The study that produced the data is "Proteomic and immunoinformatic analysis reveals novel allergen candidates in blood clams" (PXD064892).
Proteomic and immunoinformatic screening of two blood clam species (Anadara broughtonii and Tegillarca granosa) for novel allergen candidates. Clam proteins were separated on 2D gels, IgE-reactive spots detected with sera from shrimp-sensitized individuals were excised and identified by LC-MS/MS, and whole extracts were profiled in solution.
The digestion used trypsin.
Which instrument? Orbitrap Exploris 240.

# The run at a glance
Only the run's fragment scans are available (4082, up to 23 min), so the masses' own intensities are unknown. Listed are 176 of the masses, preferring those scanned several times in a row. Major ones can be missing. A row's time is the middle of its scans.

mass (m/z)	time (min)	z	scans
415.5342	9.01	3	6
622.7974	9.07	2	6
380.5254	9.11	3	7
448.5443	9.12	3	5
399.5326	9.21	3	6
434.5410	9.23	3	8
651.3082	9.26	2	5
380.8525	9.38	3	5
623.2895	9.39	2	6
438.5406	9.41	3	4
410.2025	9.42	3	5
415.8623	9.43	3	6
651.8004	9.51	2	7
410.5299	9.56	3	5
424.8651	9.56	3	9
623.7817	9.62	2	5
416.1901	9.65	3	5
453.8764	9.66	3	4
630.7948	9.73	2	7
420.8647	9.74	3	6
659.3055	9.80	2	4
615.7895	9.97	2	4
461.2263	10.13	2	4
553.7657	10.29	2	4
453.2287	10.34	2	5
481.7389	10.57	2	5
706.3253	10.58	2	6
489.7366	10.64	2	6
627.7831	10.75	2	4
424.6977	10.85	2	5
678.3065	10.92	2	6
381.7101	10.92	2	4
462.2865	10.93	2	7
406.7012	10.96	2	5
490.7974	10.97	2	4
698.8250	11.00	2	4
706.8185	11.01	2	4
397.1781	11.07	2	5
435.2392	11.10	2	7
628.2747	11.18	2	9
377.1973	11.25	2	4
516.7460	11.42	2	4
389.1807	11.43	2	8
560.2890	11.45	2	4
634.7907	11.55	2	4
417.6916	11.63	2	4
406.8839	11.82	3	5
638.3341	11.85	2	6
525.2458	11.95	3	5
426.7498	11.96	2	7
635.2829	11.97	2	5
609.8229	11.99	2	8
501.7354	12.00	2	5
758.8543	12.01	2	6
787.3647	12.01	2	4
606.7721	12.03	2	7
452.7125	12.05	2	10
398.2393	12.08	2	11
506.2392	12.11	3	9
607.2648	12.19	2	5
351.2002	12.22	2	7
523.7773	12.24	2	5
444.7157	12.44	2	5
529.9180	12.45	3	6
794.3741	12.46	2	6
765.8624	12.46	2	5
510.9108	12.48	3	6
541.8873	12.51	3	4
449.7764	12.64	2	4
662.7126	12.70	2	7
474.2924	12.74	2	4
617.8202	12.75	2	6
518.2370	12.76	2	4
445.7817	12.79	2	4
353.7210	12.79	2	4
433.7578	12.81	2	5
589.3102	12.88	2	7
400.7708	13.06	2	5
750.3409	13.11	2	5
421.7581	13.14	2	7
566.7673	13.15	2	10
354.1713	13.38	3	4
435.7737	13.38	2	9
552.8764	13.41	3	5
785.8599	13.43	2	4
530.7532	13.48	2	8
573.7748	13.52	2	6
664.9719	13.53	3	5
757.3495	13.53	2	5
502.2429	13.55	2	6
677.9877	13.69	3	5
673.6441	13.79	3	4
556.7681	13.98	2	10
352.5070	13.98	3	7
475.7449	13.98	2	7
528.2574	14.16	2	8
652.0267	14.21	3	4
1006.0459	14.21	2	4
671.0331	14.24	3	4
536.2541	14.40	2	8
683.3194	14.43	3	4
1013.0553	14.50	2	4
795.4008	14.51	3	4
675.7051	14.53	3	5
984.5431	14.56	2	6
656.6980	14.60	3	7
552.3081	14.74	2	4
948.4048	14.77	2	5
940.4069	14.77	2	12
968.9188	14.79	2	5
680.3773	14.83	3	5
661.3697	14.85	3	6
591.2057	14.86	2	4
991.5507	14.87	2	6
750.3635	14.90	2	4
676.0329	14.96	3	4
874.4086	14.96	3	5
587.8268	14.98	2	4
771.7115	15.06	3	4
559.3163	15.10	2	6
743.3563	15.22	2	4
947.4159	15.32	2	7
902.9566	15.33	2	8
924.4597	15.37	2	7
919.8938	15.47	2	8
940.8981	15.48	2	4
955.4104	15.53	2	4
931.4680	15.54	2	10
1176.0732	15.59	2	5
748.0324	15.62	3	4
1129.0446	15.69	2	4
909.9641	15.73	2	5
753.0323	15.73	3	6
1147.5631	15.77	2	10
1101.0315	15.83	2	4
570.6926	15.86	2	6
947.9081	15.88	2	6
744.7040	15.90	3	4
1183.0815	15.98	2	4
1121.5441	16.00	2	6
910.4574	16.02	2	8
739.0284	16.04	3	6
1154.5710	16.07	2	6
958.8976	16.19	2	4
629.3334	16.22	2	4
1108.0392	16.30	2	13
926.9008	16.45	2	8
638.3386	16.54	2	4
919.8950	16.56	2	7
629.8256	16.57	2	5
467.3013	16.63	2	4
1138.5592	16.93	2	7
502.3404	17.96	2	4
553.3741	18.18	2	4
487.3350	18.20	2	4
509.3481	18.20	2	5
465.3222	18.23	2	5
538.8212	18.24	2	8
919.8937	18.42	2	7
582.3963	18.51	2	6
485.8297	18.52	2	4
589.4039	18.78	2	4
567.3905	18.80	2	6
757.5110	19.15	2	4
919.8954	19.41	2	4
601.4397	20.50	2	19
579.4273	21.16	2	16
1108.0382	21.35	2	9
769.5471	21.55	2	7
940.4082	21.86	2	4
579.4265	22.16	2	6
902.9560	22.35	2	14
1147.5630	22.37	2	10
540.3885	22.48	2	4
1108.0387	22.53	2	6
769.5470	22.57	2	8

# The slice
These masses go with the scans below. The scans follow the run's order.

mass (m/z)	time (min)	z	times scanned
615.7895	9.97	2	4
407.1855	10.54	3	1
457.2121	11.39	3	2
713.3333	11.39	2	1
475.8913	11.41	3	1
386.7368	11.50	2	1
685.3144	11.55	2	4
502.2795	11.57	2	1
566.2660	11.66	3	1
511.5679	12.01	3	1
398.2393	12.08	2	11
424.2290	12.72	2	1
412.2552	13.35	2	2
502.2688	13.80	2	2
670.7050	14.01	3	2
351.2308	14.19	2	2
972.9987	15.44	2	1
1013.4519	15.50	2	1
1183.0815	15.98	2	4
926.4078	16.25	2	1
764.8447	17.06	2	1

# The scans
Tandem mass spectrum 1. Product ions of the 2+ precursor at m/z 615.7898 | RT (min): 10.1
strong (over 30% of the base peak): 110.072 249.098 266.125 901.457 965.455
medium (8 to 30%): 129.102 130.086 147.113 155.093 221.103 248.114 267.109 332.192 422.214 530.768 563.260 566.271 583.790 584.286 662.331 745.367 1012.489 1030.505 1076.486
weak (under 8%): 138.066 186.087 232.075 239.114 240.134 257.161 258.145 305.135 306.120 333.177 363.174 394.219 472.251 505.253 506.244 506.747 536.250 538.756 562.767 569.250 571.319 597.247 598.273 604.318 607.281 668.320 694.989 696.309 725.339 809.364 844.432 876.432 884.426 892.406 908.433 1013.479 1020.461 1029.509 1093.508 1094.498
Top hit: HQC[Carbamidomethyl]VVAGM[Oxidation]GQK (99%)
Interpreted peaks: {"y1": 147.113, "y3": 332.192, "y5": 536.250, "y6": 607.281, "y9": 965.455, "y10": 1093.508, "b2": 266.125, "y1-18": 129.102, "y1-17": 130.086, "y2-18": 257.161, "y2-17": 258.145, "y5-64": 472.251, "y9-64": 901.457, "y10-64": 1029.509, "y10-17": 1076.486, "b2-18": 248.114, "b2-17": 249.098, "b9-64": 892.406, "b10-64": 1020.461, "prec-64^2": 583.790, "internal GQ": 186.087, "imm(H)": 110.072}

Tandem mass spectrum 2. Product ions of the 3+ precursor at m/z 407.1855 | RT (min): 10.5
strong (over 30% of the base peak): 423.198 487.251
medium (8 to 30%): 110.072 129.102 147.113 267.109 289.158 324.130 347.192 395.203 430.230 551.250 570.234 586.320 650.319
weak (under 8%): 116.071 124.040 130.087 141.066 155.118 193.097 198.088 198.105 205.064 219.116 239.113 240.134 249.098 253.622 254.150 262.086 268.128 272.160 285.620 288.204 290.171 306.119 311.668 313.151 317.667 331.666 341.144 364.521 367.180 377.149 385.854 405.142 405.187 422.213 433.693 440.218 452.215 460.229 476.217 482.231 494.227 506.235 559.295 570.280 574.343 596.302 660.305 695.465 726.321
Top hit: HQ[Deamidated]GVM[Oxidation]VGMGMR (95%)
Interpreted peaks: {"y4": 494.227, "b2": 267.109, "b3": 324.130, "b4": 423.198, "b5": 570.234, "b5^2": 285.620, "b7": 726.321, "b2-18": 249.098, "b3-18": 306.119, "b4-18": 405.187, "b5-64": 506.235, "a2": 239.113, "a4": 395.203, "prec-64^3": 385.854, "imm(H)": 110.072}

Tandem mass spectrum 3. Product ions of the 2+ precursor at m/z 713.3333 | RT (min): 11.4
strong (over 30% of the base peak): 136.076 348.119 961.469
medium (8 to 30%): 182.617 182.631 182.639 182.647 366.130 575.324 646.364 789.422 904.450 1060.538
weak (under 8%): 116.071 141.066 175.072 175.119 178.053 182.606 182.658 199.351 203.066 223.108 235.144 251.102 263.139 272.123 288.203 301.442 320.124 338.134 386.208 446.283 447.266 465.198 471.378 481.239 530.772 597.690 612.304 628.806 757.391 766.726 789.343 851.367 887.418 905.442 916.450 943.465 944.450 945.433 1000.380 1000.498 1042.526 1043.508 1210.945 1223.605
Top hit: DSYVGEEAQSK[Carbamidomethyl]R (75%); else something else (25%)
Interpreted peaks: {"y1": 175.119, "y3": 447.266, "y4": 575.324, "y5": 646.364, "y7": 904.450, "y8": 961.469, "y8^2": 481.239, "y9": 1060.538, "y9^2": 530.772, "y10": 1223.605, "y10^2": 612.304, "b2": 203.066, "b3": 366.130, "b4": 465.198, "y6-18": 757.391, "y7-17": 887.418, "y8-18": 943.465, "y8-17": 944.450, "y9-18": 1042.526, "y9-17": 1043.508, "b3-18": 348.119, "a2": 175.072, "a3": 338.134, "internal SY-28": 223.108, "internal YV-28": 235.144, "internal SY": 251.102, "internal YV": 263.139, "imm(Y)": 136.076}

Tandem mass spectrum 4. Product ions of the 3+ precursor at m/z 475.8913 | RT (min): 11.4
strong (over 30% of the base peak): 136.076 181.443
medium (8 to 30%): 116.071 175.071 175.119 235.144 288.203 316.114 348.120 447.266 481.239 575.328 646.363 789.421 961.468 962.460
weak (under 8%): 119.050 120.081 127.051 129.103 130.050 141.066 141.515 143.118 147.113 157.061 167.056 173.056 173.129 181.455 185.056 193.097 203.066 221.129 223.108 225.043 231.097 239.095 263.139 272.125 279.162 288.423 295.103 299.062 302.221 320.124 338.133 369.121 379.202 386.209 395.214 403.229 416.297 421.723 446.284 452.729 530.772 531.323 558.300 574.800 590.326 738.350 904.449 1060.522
Top hit: DSYVGEEAQSK[Carbamidomethyl]R (75%); else something else (25%)
Interpreted peaks: {"y1": 175.119, "y3": 447.266, "y4": 575.328, "y5": 646.363, "y7": 904.449, "y7^2": 452.729, "y8": 961.468, "y8^2": 481.239, "y9^2": 530.772, "b2": 203.066, "y4-17": 558.300, "y4-18^2": 279.162, "y6-18^2": 379.202, "b2-18": 185.056, "b3-18": 348.120, "a2": 175.071, "a3": 338.133, "internal YV-28": 235.144, "internal YV": 263.139, "internal GEE": 316.114, "imm(Y)": 136.076}

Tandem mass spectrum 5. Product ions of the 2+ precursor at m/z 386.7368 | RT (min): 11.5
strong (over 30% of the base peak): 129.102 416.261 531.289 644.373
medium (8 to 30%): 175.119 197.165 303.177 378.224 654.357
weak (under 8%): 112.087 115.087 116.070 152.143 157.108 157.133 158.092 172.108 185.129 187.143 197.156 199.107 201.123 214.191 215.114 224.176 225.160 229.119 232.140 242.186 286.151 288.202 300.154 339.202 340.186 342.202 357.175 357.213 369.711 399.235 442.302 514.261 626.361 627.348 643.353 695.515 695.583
Top hit: KLDLAGR (99%)
Interpreted peaks: {"y1": 175.119, "y2": 232.140, "y3": 303.177, "y4": 416.261, "y5": 531.289, "y6": 644.373, "b2": 242.186, "b3": 357.213, "y1-18": 157.108, "y1-17": 158.092, "y2-17": 215.114, "y3-17": 286.151, "y4-17": 399.235, "y5-17": 514.261, "y6-18": 626.361, "y6-17": 627.348, "b2-18": 224.176, "b2-17": 225.160, "b3-18": 339.202, "b3-17": 340.186, "a2": 214.191, "prec-17^2": 378.224, "internal LA-28": 157.133, "internal LA": 185.129, "internal LD-28": 201.123, "internal LD": 229.119, "internal DLA": 300.154, "internal LDL": 342.202, "internal DLAG": 357.175, "imm(R-17)": 112.087}

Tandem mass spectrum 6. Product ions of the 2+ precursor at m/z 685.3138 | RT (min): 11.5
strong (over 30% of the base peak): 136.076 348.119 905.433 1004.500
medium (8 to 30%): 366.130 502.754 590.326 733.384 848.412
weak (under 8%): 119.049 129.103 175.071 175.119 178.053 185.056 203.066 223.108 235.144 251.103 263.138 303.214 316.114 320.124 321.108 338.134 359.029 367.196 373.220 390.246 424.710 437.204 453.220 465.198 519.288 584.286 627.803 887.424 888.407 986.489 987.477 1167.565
Top hit: DSYVGEEAQ[Deamidated]SKR (99%)
Interpreted peaks: {"y1": 175.119, "y2": 303.214, "y3": 390.246, "y4": 519.288, "y5": 590.326, "y7": 848.412, "y7^2": 424.710, "y8": 905.433, "y8^2": 453.220, "y9": 1004.500, "y9^2": 502.754, "y10": 1167.565, "y10^2": 584.286, "y11^2": 627.803, "b2": 203.066, "b3": 366.130, "b4": 465.198, "y3-17": 373.220, "y8-18": 887.424, "y8-17": 888.407, "y9-18": 986.489, "y9-17": 987.477, "b2-18": 185.056, "b3-18": 348.119, "a2": 175.071, "a3": 338.134, "a4": 437.204, "internal SY-28": 223.108, "internal YV-28": 235.144, "internal SY": 251.103, "internal YV": 263.138, "internal GEE": 316.114, "imm(Y)": 136.076}

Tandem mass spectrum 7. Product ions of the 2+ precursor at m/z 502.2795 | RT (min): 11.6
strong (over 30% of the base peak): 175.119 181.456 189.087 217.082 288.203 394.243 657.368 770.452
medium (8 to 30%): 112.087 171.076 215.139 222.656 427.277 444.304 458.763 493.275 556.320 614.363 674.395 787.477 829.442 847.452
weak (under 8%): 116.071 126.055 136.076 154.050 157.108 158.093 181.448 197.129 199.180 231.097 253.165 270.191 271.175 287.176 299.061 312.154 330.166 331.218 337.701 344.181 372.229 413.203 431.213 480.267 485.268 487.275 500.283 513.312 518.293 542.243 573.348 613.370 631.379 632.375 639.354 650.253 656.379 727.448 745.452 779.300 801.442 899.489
Top hit: no confident match

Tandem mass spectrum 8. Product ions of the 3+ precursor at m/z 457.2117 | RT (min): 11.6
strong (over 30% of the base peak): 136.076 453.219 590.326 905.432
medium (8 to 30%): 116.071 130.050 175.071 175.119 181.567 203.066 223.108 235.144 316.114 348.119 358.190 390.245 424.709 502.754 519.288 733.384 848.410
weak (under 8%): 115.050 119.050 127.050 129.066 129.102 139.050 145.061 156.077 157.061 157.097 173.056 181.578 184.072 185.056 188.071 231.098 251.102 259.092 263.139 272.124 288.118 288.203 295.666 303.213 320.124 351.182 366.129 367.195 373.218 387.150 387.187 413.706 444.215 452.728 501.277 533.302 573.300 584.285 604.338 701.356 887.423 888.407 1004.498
The same neutral mass as scan 6, in a different charge state and at about the same time. The peaks in common include scan 6's y5, y7, y7^2, y8, y8^2, y9, y9^2 and y10^2.
Top hit: DSYVGEEAQ[Deamidated]SKR (99%)
Interpreted peaks: {"y1": 175.119, "y2": 303.213, "y3": 390.245, "y4": 519.288, "y5": 590.326, "y5^2": 295.666, "y7": 848.410, "y7^2": 424.709, "y8": 905.432, "y8^2": 453.219, "y9": 1004.498, "y9^2": 502.754, "y10^2": 584.285, "b2": 203.066, "b3": 366.129, "y3-17": 373.218, "y4-18": 501.277, "y5-17": 573.300, "y6-18": 701.356, "y6-18^2": 351.182, "y8-18": 887.423, "y8-17": 888.407, "y8-18^2": 444.215, "b2-18": 185.056, "b3-18": 348.119, "a2": 175.071, "internal VG-28": 129.102, "internal VG": 157.097, "internal SY-28": 223.108, "internal EE-28": 231.098, "internal YV-28": 235.144, "internal SY": 251.102, "internal EE": 259.092, "internal YV": 263.139, "internal AQ[Deamidated]S": 288.118, "internal GEE": 316.114, "internal GEEA": 387.150, "imm(Y)": 136.076}

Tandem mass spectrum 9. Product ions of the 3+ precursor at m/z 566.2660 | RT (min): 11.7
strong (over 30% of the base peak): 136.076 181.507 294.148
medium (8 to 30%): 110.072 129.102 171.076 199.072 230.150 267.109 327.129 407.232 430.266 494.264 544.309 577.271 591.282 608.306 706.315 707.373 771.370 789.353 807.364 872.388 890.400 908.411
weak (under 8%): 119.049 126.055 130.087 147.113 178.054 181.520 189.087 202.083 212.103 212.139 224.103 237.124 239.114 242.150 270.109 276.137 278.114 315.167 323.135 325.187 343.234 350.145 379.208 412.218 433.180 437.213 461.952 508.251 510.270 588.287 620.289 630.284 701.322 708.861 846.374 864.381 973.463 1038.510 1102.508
Top hit: ESAGLHETTYNSIM[Oxidation]K (50%); else ESAGIHETTYNSIM[Oxidation]K (50%)
These differ only by I and L, which have the same mass.
Interpreted peaks (first sequence): {"y1": 147.113, "y2": 294.148, "y3": 407.232, "y4": 494.264, "y5": 608.306, "y6": 771.370, "y8": 973.463, "y9": 1102.508, "y10^2": 620.289, "y1-18": 129.102, "y1-17": 130.087, "y2-64": 230.150, "y2-18": 276.137, "y3-64": 343.234, "y4-64": 430.266, "y5-64": 544.309, "y5-17": 591.282, "y6-64": 707.373, "y9-64": 1038.510, "y10-64^2": 588.287, "b2-18": 199.072, "b3-18": 270.109, "b4-18": 327.129, "b6-18": 577.271, "b7-18": 706.315, "b8-18": 807.364, "b9-18": 908.411, "a2": 189.087, "internal NS": 202.083, "internal HE-28": 239.114, "internal AGL": 242.150, "internal HE": 267.109, "internal YN": 278.114, "internal NSI": 315.167, "internal AGLH": 379.208, "internal GLHE": 437.213, "imm(H)": 110.072, "imm(Y)": 136.076}

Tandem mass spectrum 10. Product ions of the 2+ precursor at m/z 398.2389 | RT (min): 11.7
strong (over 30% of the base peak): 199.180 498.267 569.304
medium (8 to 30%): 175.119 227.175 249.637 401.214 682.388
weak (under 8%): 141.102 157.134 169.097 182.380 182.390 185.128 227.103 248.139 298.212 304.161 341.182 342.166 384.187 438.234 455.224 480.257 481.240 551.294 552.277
Top hit: IIAPPER (85%); else ILAPPER (15%)
These differ only by I and L, which have the same mass.
Interpreted peaks (first sequence): {"y1": 175.119, "y2": 304.161, "y3": 401.214, "y4": 498.267, "y4^2": 249.637, "y5": 569.304, "y6": 682.388, "b2": 227.175, "b3": 298.212, "y3-17": 384.187, "y4-18": 480.257, "y4-17": 481.240, "y5-18": 551.294, "y5-17": 552.277, "a2": 199.180, "internal AP-28": 141.102, "internal IA-28": 157.134, "internal AP": 169.097, "internal IA": 185.128, "internal PE": 227.103}

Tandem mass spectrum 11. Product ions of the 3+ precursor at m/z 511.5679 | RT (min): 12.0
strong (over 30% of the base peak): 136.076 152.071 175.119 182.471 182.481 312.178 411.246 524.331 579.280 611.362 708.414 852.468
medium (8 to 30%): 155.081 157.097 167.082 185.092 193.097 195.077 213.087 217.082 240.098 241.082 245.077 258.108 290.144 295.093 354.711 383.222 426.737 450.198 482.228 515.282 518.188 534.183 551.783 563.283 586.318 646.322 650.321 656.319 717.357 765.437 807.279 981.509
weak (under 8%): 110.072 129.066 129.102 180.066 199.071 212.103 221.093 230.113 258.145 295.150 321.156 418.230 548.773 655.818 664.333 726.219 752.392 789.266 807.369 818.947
Top hit: EEYEESGPSIVHR isolated at M+1 (90%)
Interpreted peaks: {"y1": 175.119, "y2": 312.178, "y3": 411.246, "y4": 524.331, "y5": 611.362, "y6": 708.414, "y6^2": 354.711, "y7": 765.437, "y7^2": 383.222, "y8": 852.468, "y8^2": 426.737, "y9": 981.509, "y2-17": 295.150, "b2-18": 241.082, "internal GP": 155.081, "internal PS-28": 157.097, "internal PS-18": 167.082, "internal PS": 185.092, "internal ES-18": 199.071, "internal ES": 217.082, "imm(H)": 110.072, "imm(Y)": 136.076}

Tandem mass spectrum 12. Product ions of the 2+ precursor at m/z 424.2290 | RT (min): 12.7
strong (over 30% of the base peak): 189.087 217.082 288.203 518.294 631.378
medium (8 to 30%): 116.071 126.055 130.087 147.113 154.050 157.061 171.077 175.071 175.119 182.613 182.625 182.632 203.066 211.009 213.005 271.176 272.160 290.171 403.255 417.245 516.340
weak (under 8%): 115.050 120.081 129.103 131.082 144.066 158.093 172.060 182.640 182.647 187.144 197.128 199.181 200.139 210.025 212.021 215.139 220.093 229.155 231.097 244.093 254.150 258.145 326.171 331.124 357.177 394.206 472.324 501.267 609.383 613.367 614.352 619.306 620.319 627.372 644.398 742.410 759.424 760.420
Top hit: SEITELR (99%)
Interpreted peaks: {"y1": 175.119, "y2": 288.203, "y3": 417.245, "y4": 518.294, "y5": 631.378, "y6": 760.420, "b2": 217.082, "y1-17": 158.093, "y2-17": 271.176, "y4-17": 501.267, "y5-18": 613.367, "y5-17": 614.352, "y6-18": 742.410, "a2": 189.087, "internal IT-28": 187.144, "internal IT-18": 197.128, "internal IT": 215.139, "internal TE": 231.097}

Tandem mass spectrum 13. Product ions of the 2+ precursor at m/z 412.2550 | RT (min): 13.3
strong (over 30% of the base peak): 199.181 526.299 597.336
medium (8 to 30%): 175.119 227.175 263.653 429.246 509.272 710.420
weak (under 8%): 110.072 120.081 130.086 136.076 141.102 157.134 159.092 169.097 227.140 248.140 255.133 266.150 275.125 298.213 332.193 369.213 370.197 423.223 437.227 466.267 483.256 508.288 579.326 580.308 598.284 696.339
Top hit: IIAPPE[Methyl]R[Methyl] (45%); else ILAPPE[Methyl]R[Methyl] (45%)
These differ only by I and L, which have the same mass.
Interpreted peaks (first sequence): {"y2": 332.193, "y3": 429.246, "y4": 526.299, "y4^2": 263.653, "y5": 597.336, "y6": 710.420, "b2": 227.175, "b3": 298.213, "y4-18": 508.288, "y4-17": 509.272, "y5-18": 579.326, "y5-17": 580.308, "a2": 199.181, "internal AP-28": 141.102, "internal AP": 169.097, "internal APP": 266.150}

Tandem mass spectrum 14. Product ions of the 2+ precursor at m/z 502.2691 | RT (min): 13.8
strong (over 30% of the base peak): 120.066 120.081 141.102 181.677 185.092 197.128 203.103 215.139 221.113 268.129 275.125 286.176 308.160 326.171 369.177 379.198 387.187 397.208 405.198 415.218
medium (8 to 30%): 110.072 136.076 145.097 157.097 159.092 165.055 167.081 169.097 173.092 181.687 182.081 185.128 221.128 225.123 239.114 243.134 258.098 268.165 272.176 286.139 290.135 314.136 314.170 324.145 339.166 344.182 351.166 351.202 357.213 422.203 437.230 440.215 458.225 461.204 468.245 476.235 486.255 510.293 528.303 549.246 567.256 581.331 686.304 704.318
Top hit: EITALAPSTT (99%)
Interpreted peaks: {"y1": 120.066, "y2": 221.113, "y4": 405.198, "y5": 476.235, "b2": 243.134, "b3": 344.182, "b4": 415.218, "b5": 528.303, "y2-18": 203.103, "y3-18": 290.135, "y4-18": 387.187, "y5-18": 458.225, "b2-18": 225.123, "b3-18": 326.171, "b4-18": 397.208, "b5-18": 510.293, "b6-18": 581.331, "a2": 215.139, "internal PST-18": 268.129, "internal ITA-18": 268.165, "internal PST": 286.139, "internal ITA": 286.176, "internal TALA": 357.213}

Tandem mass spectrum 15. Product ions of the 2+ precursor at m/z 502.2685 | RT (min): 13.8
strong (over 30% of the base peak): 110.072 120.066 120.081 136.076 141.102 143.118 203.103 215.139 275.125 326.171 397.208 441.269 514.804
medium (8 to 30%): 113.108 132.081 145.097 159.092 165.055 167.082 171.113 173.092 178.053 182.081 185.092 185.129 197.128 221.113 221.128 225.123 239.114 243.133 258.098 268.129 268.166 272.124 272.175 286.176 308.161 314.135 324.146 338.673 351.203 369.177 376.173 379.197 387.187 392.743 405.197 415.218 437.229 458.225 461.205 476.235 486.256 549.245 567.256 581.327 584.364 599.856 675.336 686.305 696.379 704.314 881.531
Same precursor as scan 14 and at about the same time. The peaks in common include that scan's b2, b4, y1, y2, y4 and y5.
Top hit: EITALAPSTT (99%)
Interpreted peaks: {"y1": 120.066, "y2": 221.113, "y4": 405.197, "y5": 476.235, "b2": 243.133, "b4": 415.218, "y2-18": 203.103, "y4-18": 387.187, "y5-18": 458.225, "b2-18": 225.123, "b3-18": 326.171, "b4-18": 397.208, "b6-18": 581.327, "a2": 215.139, "internal ITA-18": 268.166, "internal ITA": 286.176}

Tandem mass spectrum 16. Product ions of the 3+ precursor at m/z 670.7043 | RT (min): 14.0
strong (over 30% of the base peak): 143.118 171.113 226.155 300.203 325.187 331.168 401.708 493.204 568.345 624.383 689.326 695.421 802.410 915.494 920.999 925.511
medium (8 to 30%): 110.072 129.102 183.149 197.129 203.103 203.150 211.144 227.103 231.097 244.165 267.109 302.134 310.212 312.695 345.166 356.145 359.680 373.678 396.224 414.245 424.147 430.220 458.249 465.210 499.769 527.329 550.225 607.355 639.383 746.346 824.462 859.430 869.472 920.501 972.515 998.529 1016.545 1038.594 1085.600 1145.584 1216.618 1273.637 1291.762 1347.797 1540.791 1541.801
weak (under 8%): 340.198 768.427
Top hit: no reliable match

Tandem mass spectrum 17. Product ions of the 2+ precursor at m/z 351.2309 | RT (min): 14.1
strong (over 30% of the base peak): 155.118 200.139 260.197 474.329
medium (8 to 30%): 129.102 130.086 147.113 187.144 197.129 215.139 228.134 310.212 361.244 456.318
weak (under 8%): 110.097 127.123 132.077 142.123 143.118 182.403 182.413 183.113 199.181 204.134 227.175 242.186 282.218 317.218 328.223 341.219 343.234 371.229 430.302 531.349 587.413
Top hit: GLGLTLK (99%)
Interpreted peaks: {"y1": 147.113, "y2": 260.197, "y3": 361.244, "y4": 474.329, "y5": 531.349, "b3": 228.134, "b4": 341.219, "y1-18": 129.102, "y1-17": 130.086, "y2-18": 242.186, "y3-18": 343.234, "y4-18": 456.318, "a2": 143.118, "a3": 200.139, "internal LT-28": 187.144, "internal LT-18": 197.129, "internal LT": 215.139, "internal LTL-18": 310.212, "internal LTL": 328.223}

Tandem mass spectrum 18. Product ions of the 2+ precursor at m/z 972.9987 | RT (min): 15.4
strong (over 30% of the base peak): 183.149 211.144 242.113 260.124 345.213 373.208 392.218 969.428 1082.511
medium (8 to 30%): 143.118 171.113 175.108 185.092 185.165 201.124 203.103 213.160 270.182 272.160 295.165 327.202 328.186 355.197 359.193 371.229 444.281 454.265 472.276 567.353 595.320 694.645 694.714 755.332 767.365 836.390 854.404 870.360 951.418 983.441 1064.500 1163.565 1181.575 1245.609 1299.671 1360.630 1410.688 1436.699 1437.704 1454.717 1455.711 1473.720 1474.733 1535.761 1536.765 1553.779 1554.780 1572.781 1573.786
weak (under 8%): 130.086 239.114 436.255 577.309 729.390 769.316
Top hit: TTGIVLDSGDGVTHTVPIY (99%)
Interpreted peaks: {"y2": 295.165, "y3": 392.218, "y6": 729.390, "y12": 1245.609, "y13": 1360.630, "y14": 1473.720, "y15": 1572.781, "b2": 203.103, "b3": 260.124, "b4": 373.208, "b5": 472.276, "b15": 1454.717, "b16": 1553.779, "y14-18": 1455.711, "y15-18": 1554.780, "b2-18": 185.092, "b3-18": 242.113, "b4-18": 355.197, "b5-18": 454.265, "b6-18": 567.353, "b15-18": 1436.699, "b16-18": 1535.761, "a2": 175.108, "a4": 345.213, "a5": 444.281, "internal GIV": 270.182, "internal TGI": 272.160, "internal VLD": 328.186, "internal TGIV": 371.229, "b15-18 13C": 1437.704, "y14 13C": 1474.733, "b16-18 13C": 1536.765, "y15 13C": 1573.786}

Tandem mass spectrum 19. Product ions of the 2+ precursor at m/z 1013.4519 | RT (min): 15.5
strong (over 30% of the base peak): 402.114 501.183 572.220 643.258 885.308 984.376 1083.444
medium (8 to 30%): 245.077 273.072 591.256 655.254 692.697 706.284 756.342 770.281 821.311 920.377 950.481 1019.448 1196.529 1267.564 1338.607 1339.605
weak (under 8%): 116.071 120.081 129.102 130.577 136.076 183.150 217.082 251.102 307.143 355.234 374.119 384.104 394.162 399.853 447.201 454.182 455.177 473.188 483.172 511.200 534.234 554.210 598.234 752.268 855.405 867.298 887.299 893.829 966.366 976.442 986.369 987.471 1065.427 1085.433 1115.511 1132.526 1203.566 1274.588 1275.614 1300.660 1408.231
Top hit: MGDEDIVALVVDNGSGM[Oxidation]C[Carbamidomethyl]K (50%); else something else (50%)
Interpreted peaks: {"y2": 307.143, "y3": 454.182, "y4": 511.200, "y5": 598.234, "y6": 655.254, "y1-18": 129.102, "y4-64": 447.201, "y5-64": 534.234, "y6-64": 591.256, "y7-17": 752.268, "y8-17": 867.298, "y9-17": 966.366, "y10-17": 1065.427}

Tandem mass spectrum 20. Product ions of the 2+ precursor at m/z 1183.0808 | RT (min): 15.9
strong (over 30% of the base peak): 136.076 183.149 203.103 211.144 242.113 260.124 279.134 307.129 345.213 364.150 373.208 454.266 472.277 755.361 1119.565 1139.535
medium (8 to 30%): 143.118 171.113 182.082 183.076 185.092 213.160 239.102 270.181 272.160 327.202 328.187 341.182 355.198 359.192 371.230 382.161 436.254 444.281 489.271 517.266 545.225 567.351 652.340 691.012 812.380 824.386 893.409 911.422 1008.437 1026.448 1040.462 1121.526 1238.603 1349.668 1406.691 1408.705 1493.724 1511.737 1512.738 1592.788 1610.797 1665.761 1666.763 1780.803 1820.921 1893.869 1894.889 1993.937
Compared with scan 18, the neutral mass is about 420.16 Da heavier. The peaks in common include scan 18's b2, b3, b4 and b5. Moved by the same mass: that scan's y3 to 812.380 (y7 here), y12 to 1665.761 (y16 here), y13 to 1780.803 (y17 here), y14 to 1893.869 (y18 here).
Top hit: TTGIVLDSGDGVTHTVPIYEGYA (90%)
Interpreted peaks: {"y7": 812.380, "y12": 1349.668, "y13": 1406.691, "y16": 1665.761, "y17": 1780.803, "y18": 1893.869, "b2": 203.103, "b3": 260.124, "b4": 373.208, "b5": 472.277, "y16-18^2": 824.386, "b2-18": 185.092, "b3-18": 242.113, "b4-18": 355.198, "b5-18": 454.266, "b6-18": 567.351, "a4": 345.213, "a5": 444.281, "internal GIV": 270.181, "internal TGI": 272.160, "internal VLD": 328.187, "internal TGIV": 371.230, "imm(Y)": 136.076, "y16 13C": 1666.763, "y18 13C": 1894.889}

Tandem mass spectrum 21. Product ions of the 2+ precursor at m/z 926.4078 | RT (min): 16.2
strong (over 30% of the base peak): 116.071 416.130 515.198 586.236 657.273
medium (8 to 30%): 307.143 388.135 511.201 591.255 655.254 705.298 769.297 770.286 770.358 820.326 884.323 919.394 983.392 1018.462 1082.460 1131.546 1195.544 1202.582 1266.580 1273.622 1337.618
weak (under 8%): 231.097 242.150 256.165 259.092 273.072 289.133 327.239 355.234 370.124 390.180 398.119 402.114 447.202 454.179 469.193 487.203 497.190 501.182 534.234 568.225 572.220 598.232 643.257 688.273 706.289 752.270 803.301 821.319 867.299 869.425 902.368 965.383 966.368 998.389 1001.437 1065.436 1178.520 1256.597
Top hit: [Acetyl]-DEDVAAIIVDNGSGM[Oxidation]C[Carbamidomethyl]K (45%); else [Acetyl]-DEDVAALVIDNGSGM[Oxidation]C[Carbamidomethyl]K (25%); else something else (30%)
Interpreted peaks (first sequence): {"y2": 307.143, "y3": 454.179, "y4": 511.201, "y5": 598.232, "y6": 655.254, "y7": 769.297, "y8": 884.323, "y9": 983.392, "b3": 402.114, "b4": 501.182, "b5": 572.220, "b6": 643.257, "b8": 869.425, "y2-18": 289.133, "y3-64": 390.180, "y4-64": 447.202, "y5-64": 534.234, "y6-64": 591.255, "y7-64": 705.298, "y7-17": 752.270, "y8-64": 820.326, "y8-17": 867.299, "y9-64": 919.394, "y9-18": 965.383, "y9-17": 966.368, "a2": 259.092}

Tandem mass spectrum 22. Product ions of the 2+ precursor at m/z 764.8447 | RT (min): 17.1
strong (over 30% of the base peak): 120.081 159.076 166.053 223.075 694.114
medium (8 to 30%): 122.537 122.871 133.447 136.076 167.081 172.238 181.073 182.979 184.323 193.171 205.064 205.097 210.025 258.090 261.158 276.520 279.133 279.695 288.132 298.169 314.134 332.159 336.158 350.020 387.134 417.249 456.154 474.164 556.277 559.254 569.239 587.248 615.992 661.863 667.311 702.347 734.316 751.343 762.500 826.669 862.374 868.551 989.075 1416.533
Top hit: C[Carbamidomethyl]PESLFQPSFLGM[Oxidation] (99%)
Interpreted peaks: {"y1": 166.053, "y2": 223.075, "y3": 336.158, "y6": 667.311, "b2": 258.090, "b3": 387.134, "b4": 474.164, "b5": 587.248, "b6": 734.316, "b7": 862.374, "y2-64": 159.076, "y2-18": 205.064, "b4-18": 456.154, "b5-18": 569.239, "a5": 559.254, "internal LF": 261.158, "internal PES": 314.134, "internal PSF": 332.159, "internal PESLFQ": 702.347, "imm(F)": 120.081}

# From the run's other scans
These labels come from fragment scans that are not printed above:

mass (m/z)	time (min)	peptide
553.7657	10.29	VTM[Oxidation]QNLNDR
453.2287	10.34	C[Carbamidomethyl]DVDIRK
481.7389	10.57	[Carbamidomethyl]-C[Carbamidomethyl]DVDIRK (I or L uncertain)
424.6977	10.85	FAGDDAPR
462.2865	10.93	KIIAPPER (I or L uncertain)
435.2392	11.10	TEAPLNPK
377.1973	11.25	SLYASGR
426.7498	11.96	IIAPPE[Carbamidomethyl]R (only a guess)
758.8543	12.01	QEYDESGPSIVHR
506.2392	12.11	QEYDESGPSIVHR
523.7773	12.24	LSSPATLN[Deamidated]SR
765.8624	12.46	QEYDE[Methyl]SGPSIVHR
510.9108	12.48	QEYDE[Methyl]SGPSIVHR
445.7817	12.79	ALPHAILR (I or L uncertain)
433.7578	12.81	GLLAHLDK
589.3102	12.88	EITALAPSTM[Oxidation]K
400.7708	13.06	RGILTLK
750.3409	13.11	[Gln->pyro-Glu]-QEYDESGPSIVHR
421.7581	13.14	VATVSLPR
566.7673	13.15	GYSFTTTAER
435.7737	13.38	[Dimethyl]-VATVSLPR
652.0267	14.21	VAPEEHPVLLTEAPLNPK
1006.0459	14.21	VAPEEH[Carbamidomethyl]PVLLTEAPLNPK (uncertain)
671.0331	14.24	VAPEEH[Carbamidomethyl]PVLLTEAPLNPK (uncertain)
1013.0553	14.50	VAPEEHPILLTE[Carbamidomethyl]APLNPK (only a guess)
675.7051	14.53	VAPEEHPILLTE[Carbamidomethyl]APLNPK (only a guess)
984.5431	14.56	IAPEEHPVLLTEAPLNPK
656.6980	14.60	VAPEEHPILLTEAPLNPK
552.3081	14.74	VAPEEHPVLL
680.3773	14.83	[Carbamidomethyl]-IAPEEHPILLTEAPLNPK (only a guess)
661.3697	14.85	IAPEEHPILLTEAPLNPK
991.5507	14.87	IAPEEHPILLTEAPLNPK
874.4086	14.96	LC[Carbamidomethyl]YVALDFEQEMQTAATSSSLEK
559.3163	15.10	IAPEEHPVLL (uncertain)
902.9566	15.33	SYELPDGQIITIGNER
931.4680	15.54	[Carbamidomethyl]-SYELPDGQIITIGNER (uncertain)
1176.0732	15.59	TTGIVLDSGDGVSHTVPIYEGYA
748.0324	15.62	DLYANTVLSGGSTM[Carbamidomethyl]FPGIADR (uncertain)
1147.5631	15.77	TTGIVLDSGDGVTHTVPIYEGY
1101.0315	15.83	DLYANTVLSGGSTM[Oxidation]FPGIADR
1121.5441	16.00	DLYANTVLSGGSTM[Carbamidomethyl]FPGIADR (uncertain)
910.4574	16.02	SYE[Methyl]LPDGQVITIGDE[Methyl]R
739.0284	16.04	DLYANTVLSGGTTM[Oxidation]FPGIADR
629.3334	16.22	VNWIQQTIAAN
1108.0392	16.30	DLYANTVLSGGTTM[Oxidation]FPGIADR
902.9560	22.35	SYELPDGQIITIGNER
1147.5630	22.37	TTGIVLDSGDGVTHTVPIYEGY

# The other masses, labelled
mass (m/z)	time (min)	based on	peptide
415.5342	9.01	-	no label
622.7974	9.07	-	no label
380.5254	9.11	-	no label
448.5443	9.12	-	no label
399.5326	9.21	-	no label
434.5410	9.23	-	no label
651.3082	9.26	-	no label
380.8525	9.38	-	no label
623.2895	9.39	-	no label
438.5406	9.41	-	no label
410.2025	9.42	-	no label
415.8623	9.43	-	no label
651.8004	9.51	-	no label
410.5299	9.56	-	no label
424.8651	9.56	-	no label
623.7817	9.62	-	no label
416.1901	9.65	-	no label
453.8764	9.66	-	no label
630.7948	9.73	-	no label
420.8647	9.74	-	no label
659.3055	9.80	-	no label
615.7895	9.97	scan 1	HQC[Carbamidomethyl]VVAGM[Oxidation]GQK
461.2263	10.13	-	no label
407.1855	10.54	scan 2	HQ[Deamidated]GVM[Oxidation]VGMGMR
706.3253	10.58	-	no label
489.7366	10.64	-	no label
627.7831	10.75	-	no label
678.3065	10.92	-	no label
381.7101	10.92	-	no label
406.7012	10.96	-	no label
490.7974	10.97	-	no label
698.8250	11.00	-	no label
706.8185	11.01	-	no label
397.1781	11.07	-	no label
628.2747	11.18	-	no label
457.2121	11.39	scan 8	DSYVGEEAQ[Deamidated]SKR
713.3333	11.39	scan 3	DSYVGEEAQSK[Carbamidomethyl]R (uncertain)
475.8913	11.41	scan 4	DSYVGEEAQSK[Carbamidomethyl]R (uncertain)
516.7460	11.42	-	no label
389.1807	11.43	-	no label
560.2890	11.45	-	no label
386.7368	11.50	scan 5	KLDLAGR
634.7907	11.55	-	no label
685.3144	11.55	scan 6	DSYVGEEAQ[Deamidated]SKR
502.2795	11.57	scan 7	no label
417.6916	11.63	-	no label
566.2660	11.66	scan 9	ESAGLHETTYNSIM[Oxidation]K (I or L uncertain)
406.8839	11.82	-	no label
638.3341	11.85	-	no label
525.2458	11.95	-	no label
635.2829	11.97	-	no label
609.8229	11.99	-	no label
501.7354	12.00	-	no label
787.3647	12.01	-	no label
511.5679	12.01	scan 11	EEYEESGPSIVHR isolated at M+1
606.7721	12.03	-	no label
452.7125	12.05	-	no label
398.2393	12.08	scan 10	IIAPPER
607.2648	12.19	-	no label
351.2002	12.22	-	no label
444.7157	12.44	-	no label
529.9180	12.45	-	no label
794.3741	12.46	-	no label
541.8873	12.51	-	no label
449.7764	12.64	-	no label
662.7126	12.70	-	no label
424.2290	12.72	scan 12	SEITELR
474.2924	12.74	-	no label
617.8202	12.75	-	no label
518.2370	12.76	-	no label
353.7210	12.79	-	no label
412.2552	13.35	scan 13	IIAPPE[Methyl]R[Methyl] (I or L uncertain)
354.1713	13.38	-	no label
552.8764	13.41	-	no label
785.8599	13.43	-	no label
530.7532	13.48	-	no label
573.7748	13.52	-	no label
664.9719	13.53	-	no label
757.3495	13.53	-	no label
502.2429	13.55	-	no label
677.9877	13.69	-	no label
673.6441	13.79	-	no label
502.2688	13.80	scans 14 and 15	EITALAPSTT
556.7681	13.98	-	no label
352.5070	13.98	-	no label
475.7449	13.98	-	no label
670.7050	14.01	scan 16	no label
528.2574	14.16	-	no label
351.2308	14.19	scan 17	GLGLTLK
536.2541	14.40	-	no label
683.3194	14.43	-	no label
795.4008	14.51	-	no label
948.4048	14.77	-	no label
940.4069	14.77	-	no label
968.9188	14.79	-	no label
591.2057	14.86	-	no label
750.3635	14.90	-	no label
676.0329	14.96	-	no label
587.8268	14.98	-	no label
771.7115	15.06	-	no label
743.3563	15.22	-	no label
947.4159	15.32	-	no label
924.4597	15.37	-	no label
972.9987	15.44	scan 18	TTGIVLDSGDGVTHTVPIY
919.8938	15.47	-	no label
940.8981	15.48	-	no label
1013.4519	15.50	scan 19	MGDEDIVALVVDNGSGM[Oxidation]C[Carbamidomethyl]K (uncertain)
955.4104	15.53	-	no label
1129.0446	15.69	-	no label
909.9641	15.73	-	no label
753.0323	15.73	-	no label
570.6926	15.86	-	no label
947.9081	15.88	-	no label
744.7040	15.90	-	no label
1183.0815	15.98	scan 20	TTGIVLDSGDGVTHTVPIYEGYA
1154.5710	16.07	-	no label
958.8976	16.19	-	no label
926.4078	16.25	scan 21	[Acetyl]-DEDVAAIIVDNGSGM[Oxidation]C[Carbamidomethyl]K (only a guess)
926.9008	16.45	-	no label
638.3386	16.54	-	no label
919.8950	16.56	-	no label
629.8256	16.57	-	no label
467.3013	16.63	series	likely an ethoxylated polymer, in a series 44.026 Da apart in neutral mass
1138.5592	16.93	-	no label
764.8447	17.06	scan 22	C[Carbamidomethyl]PESLFQPSFLGM[Oxidation]
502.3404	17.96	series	likely an ethoxylated polymer, in a series 44.026 Da apart in neutral mass
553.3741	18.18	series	likely an ethoxylated polymer, in a series 44.026 Da apart in neutral mass
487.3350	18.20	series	likely an ethoxylated polymer, in a series 44.026 Da apart in neutral mass
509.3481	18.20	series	likely an ethoxylated polymer, in a series 44.026 Da apart in neutral mass
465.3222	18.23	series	likely an ethoxylated polymer, in a series 44.026 Da apart in neutral mass
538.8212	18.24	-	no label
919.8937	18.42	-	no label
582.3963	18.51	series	likely an ethoxylated polymer, in a series 44.026 Da apart in neutral mass
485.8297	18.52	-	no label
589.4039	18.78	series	likely an ethoxylated polymer, in a series 44.026 Da apart in neutral mass
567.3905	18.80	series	likely an ethoxylated polymer, in a series 44.026 Da apart in neutral mass
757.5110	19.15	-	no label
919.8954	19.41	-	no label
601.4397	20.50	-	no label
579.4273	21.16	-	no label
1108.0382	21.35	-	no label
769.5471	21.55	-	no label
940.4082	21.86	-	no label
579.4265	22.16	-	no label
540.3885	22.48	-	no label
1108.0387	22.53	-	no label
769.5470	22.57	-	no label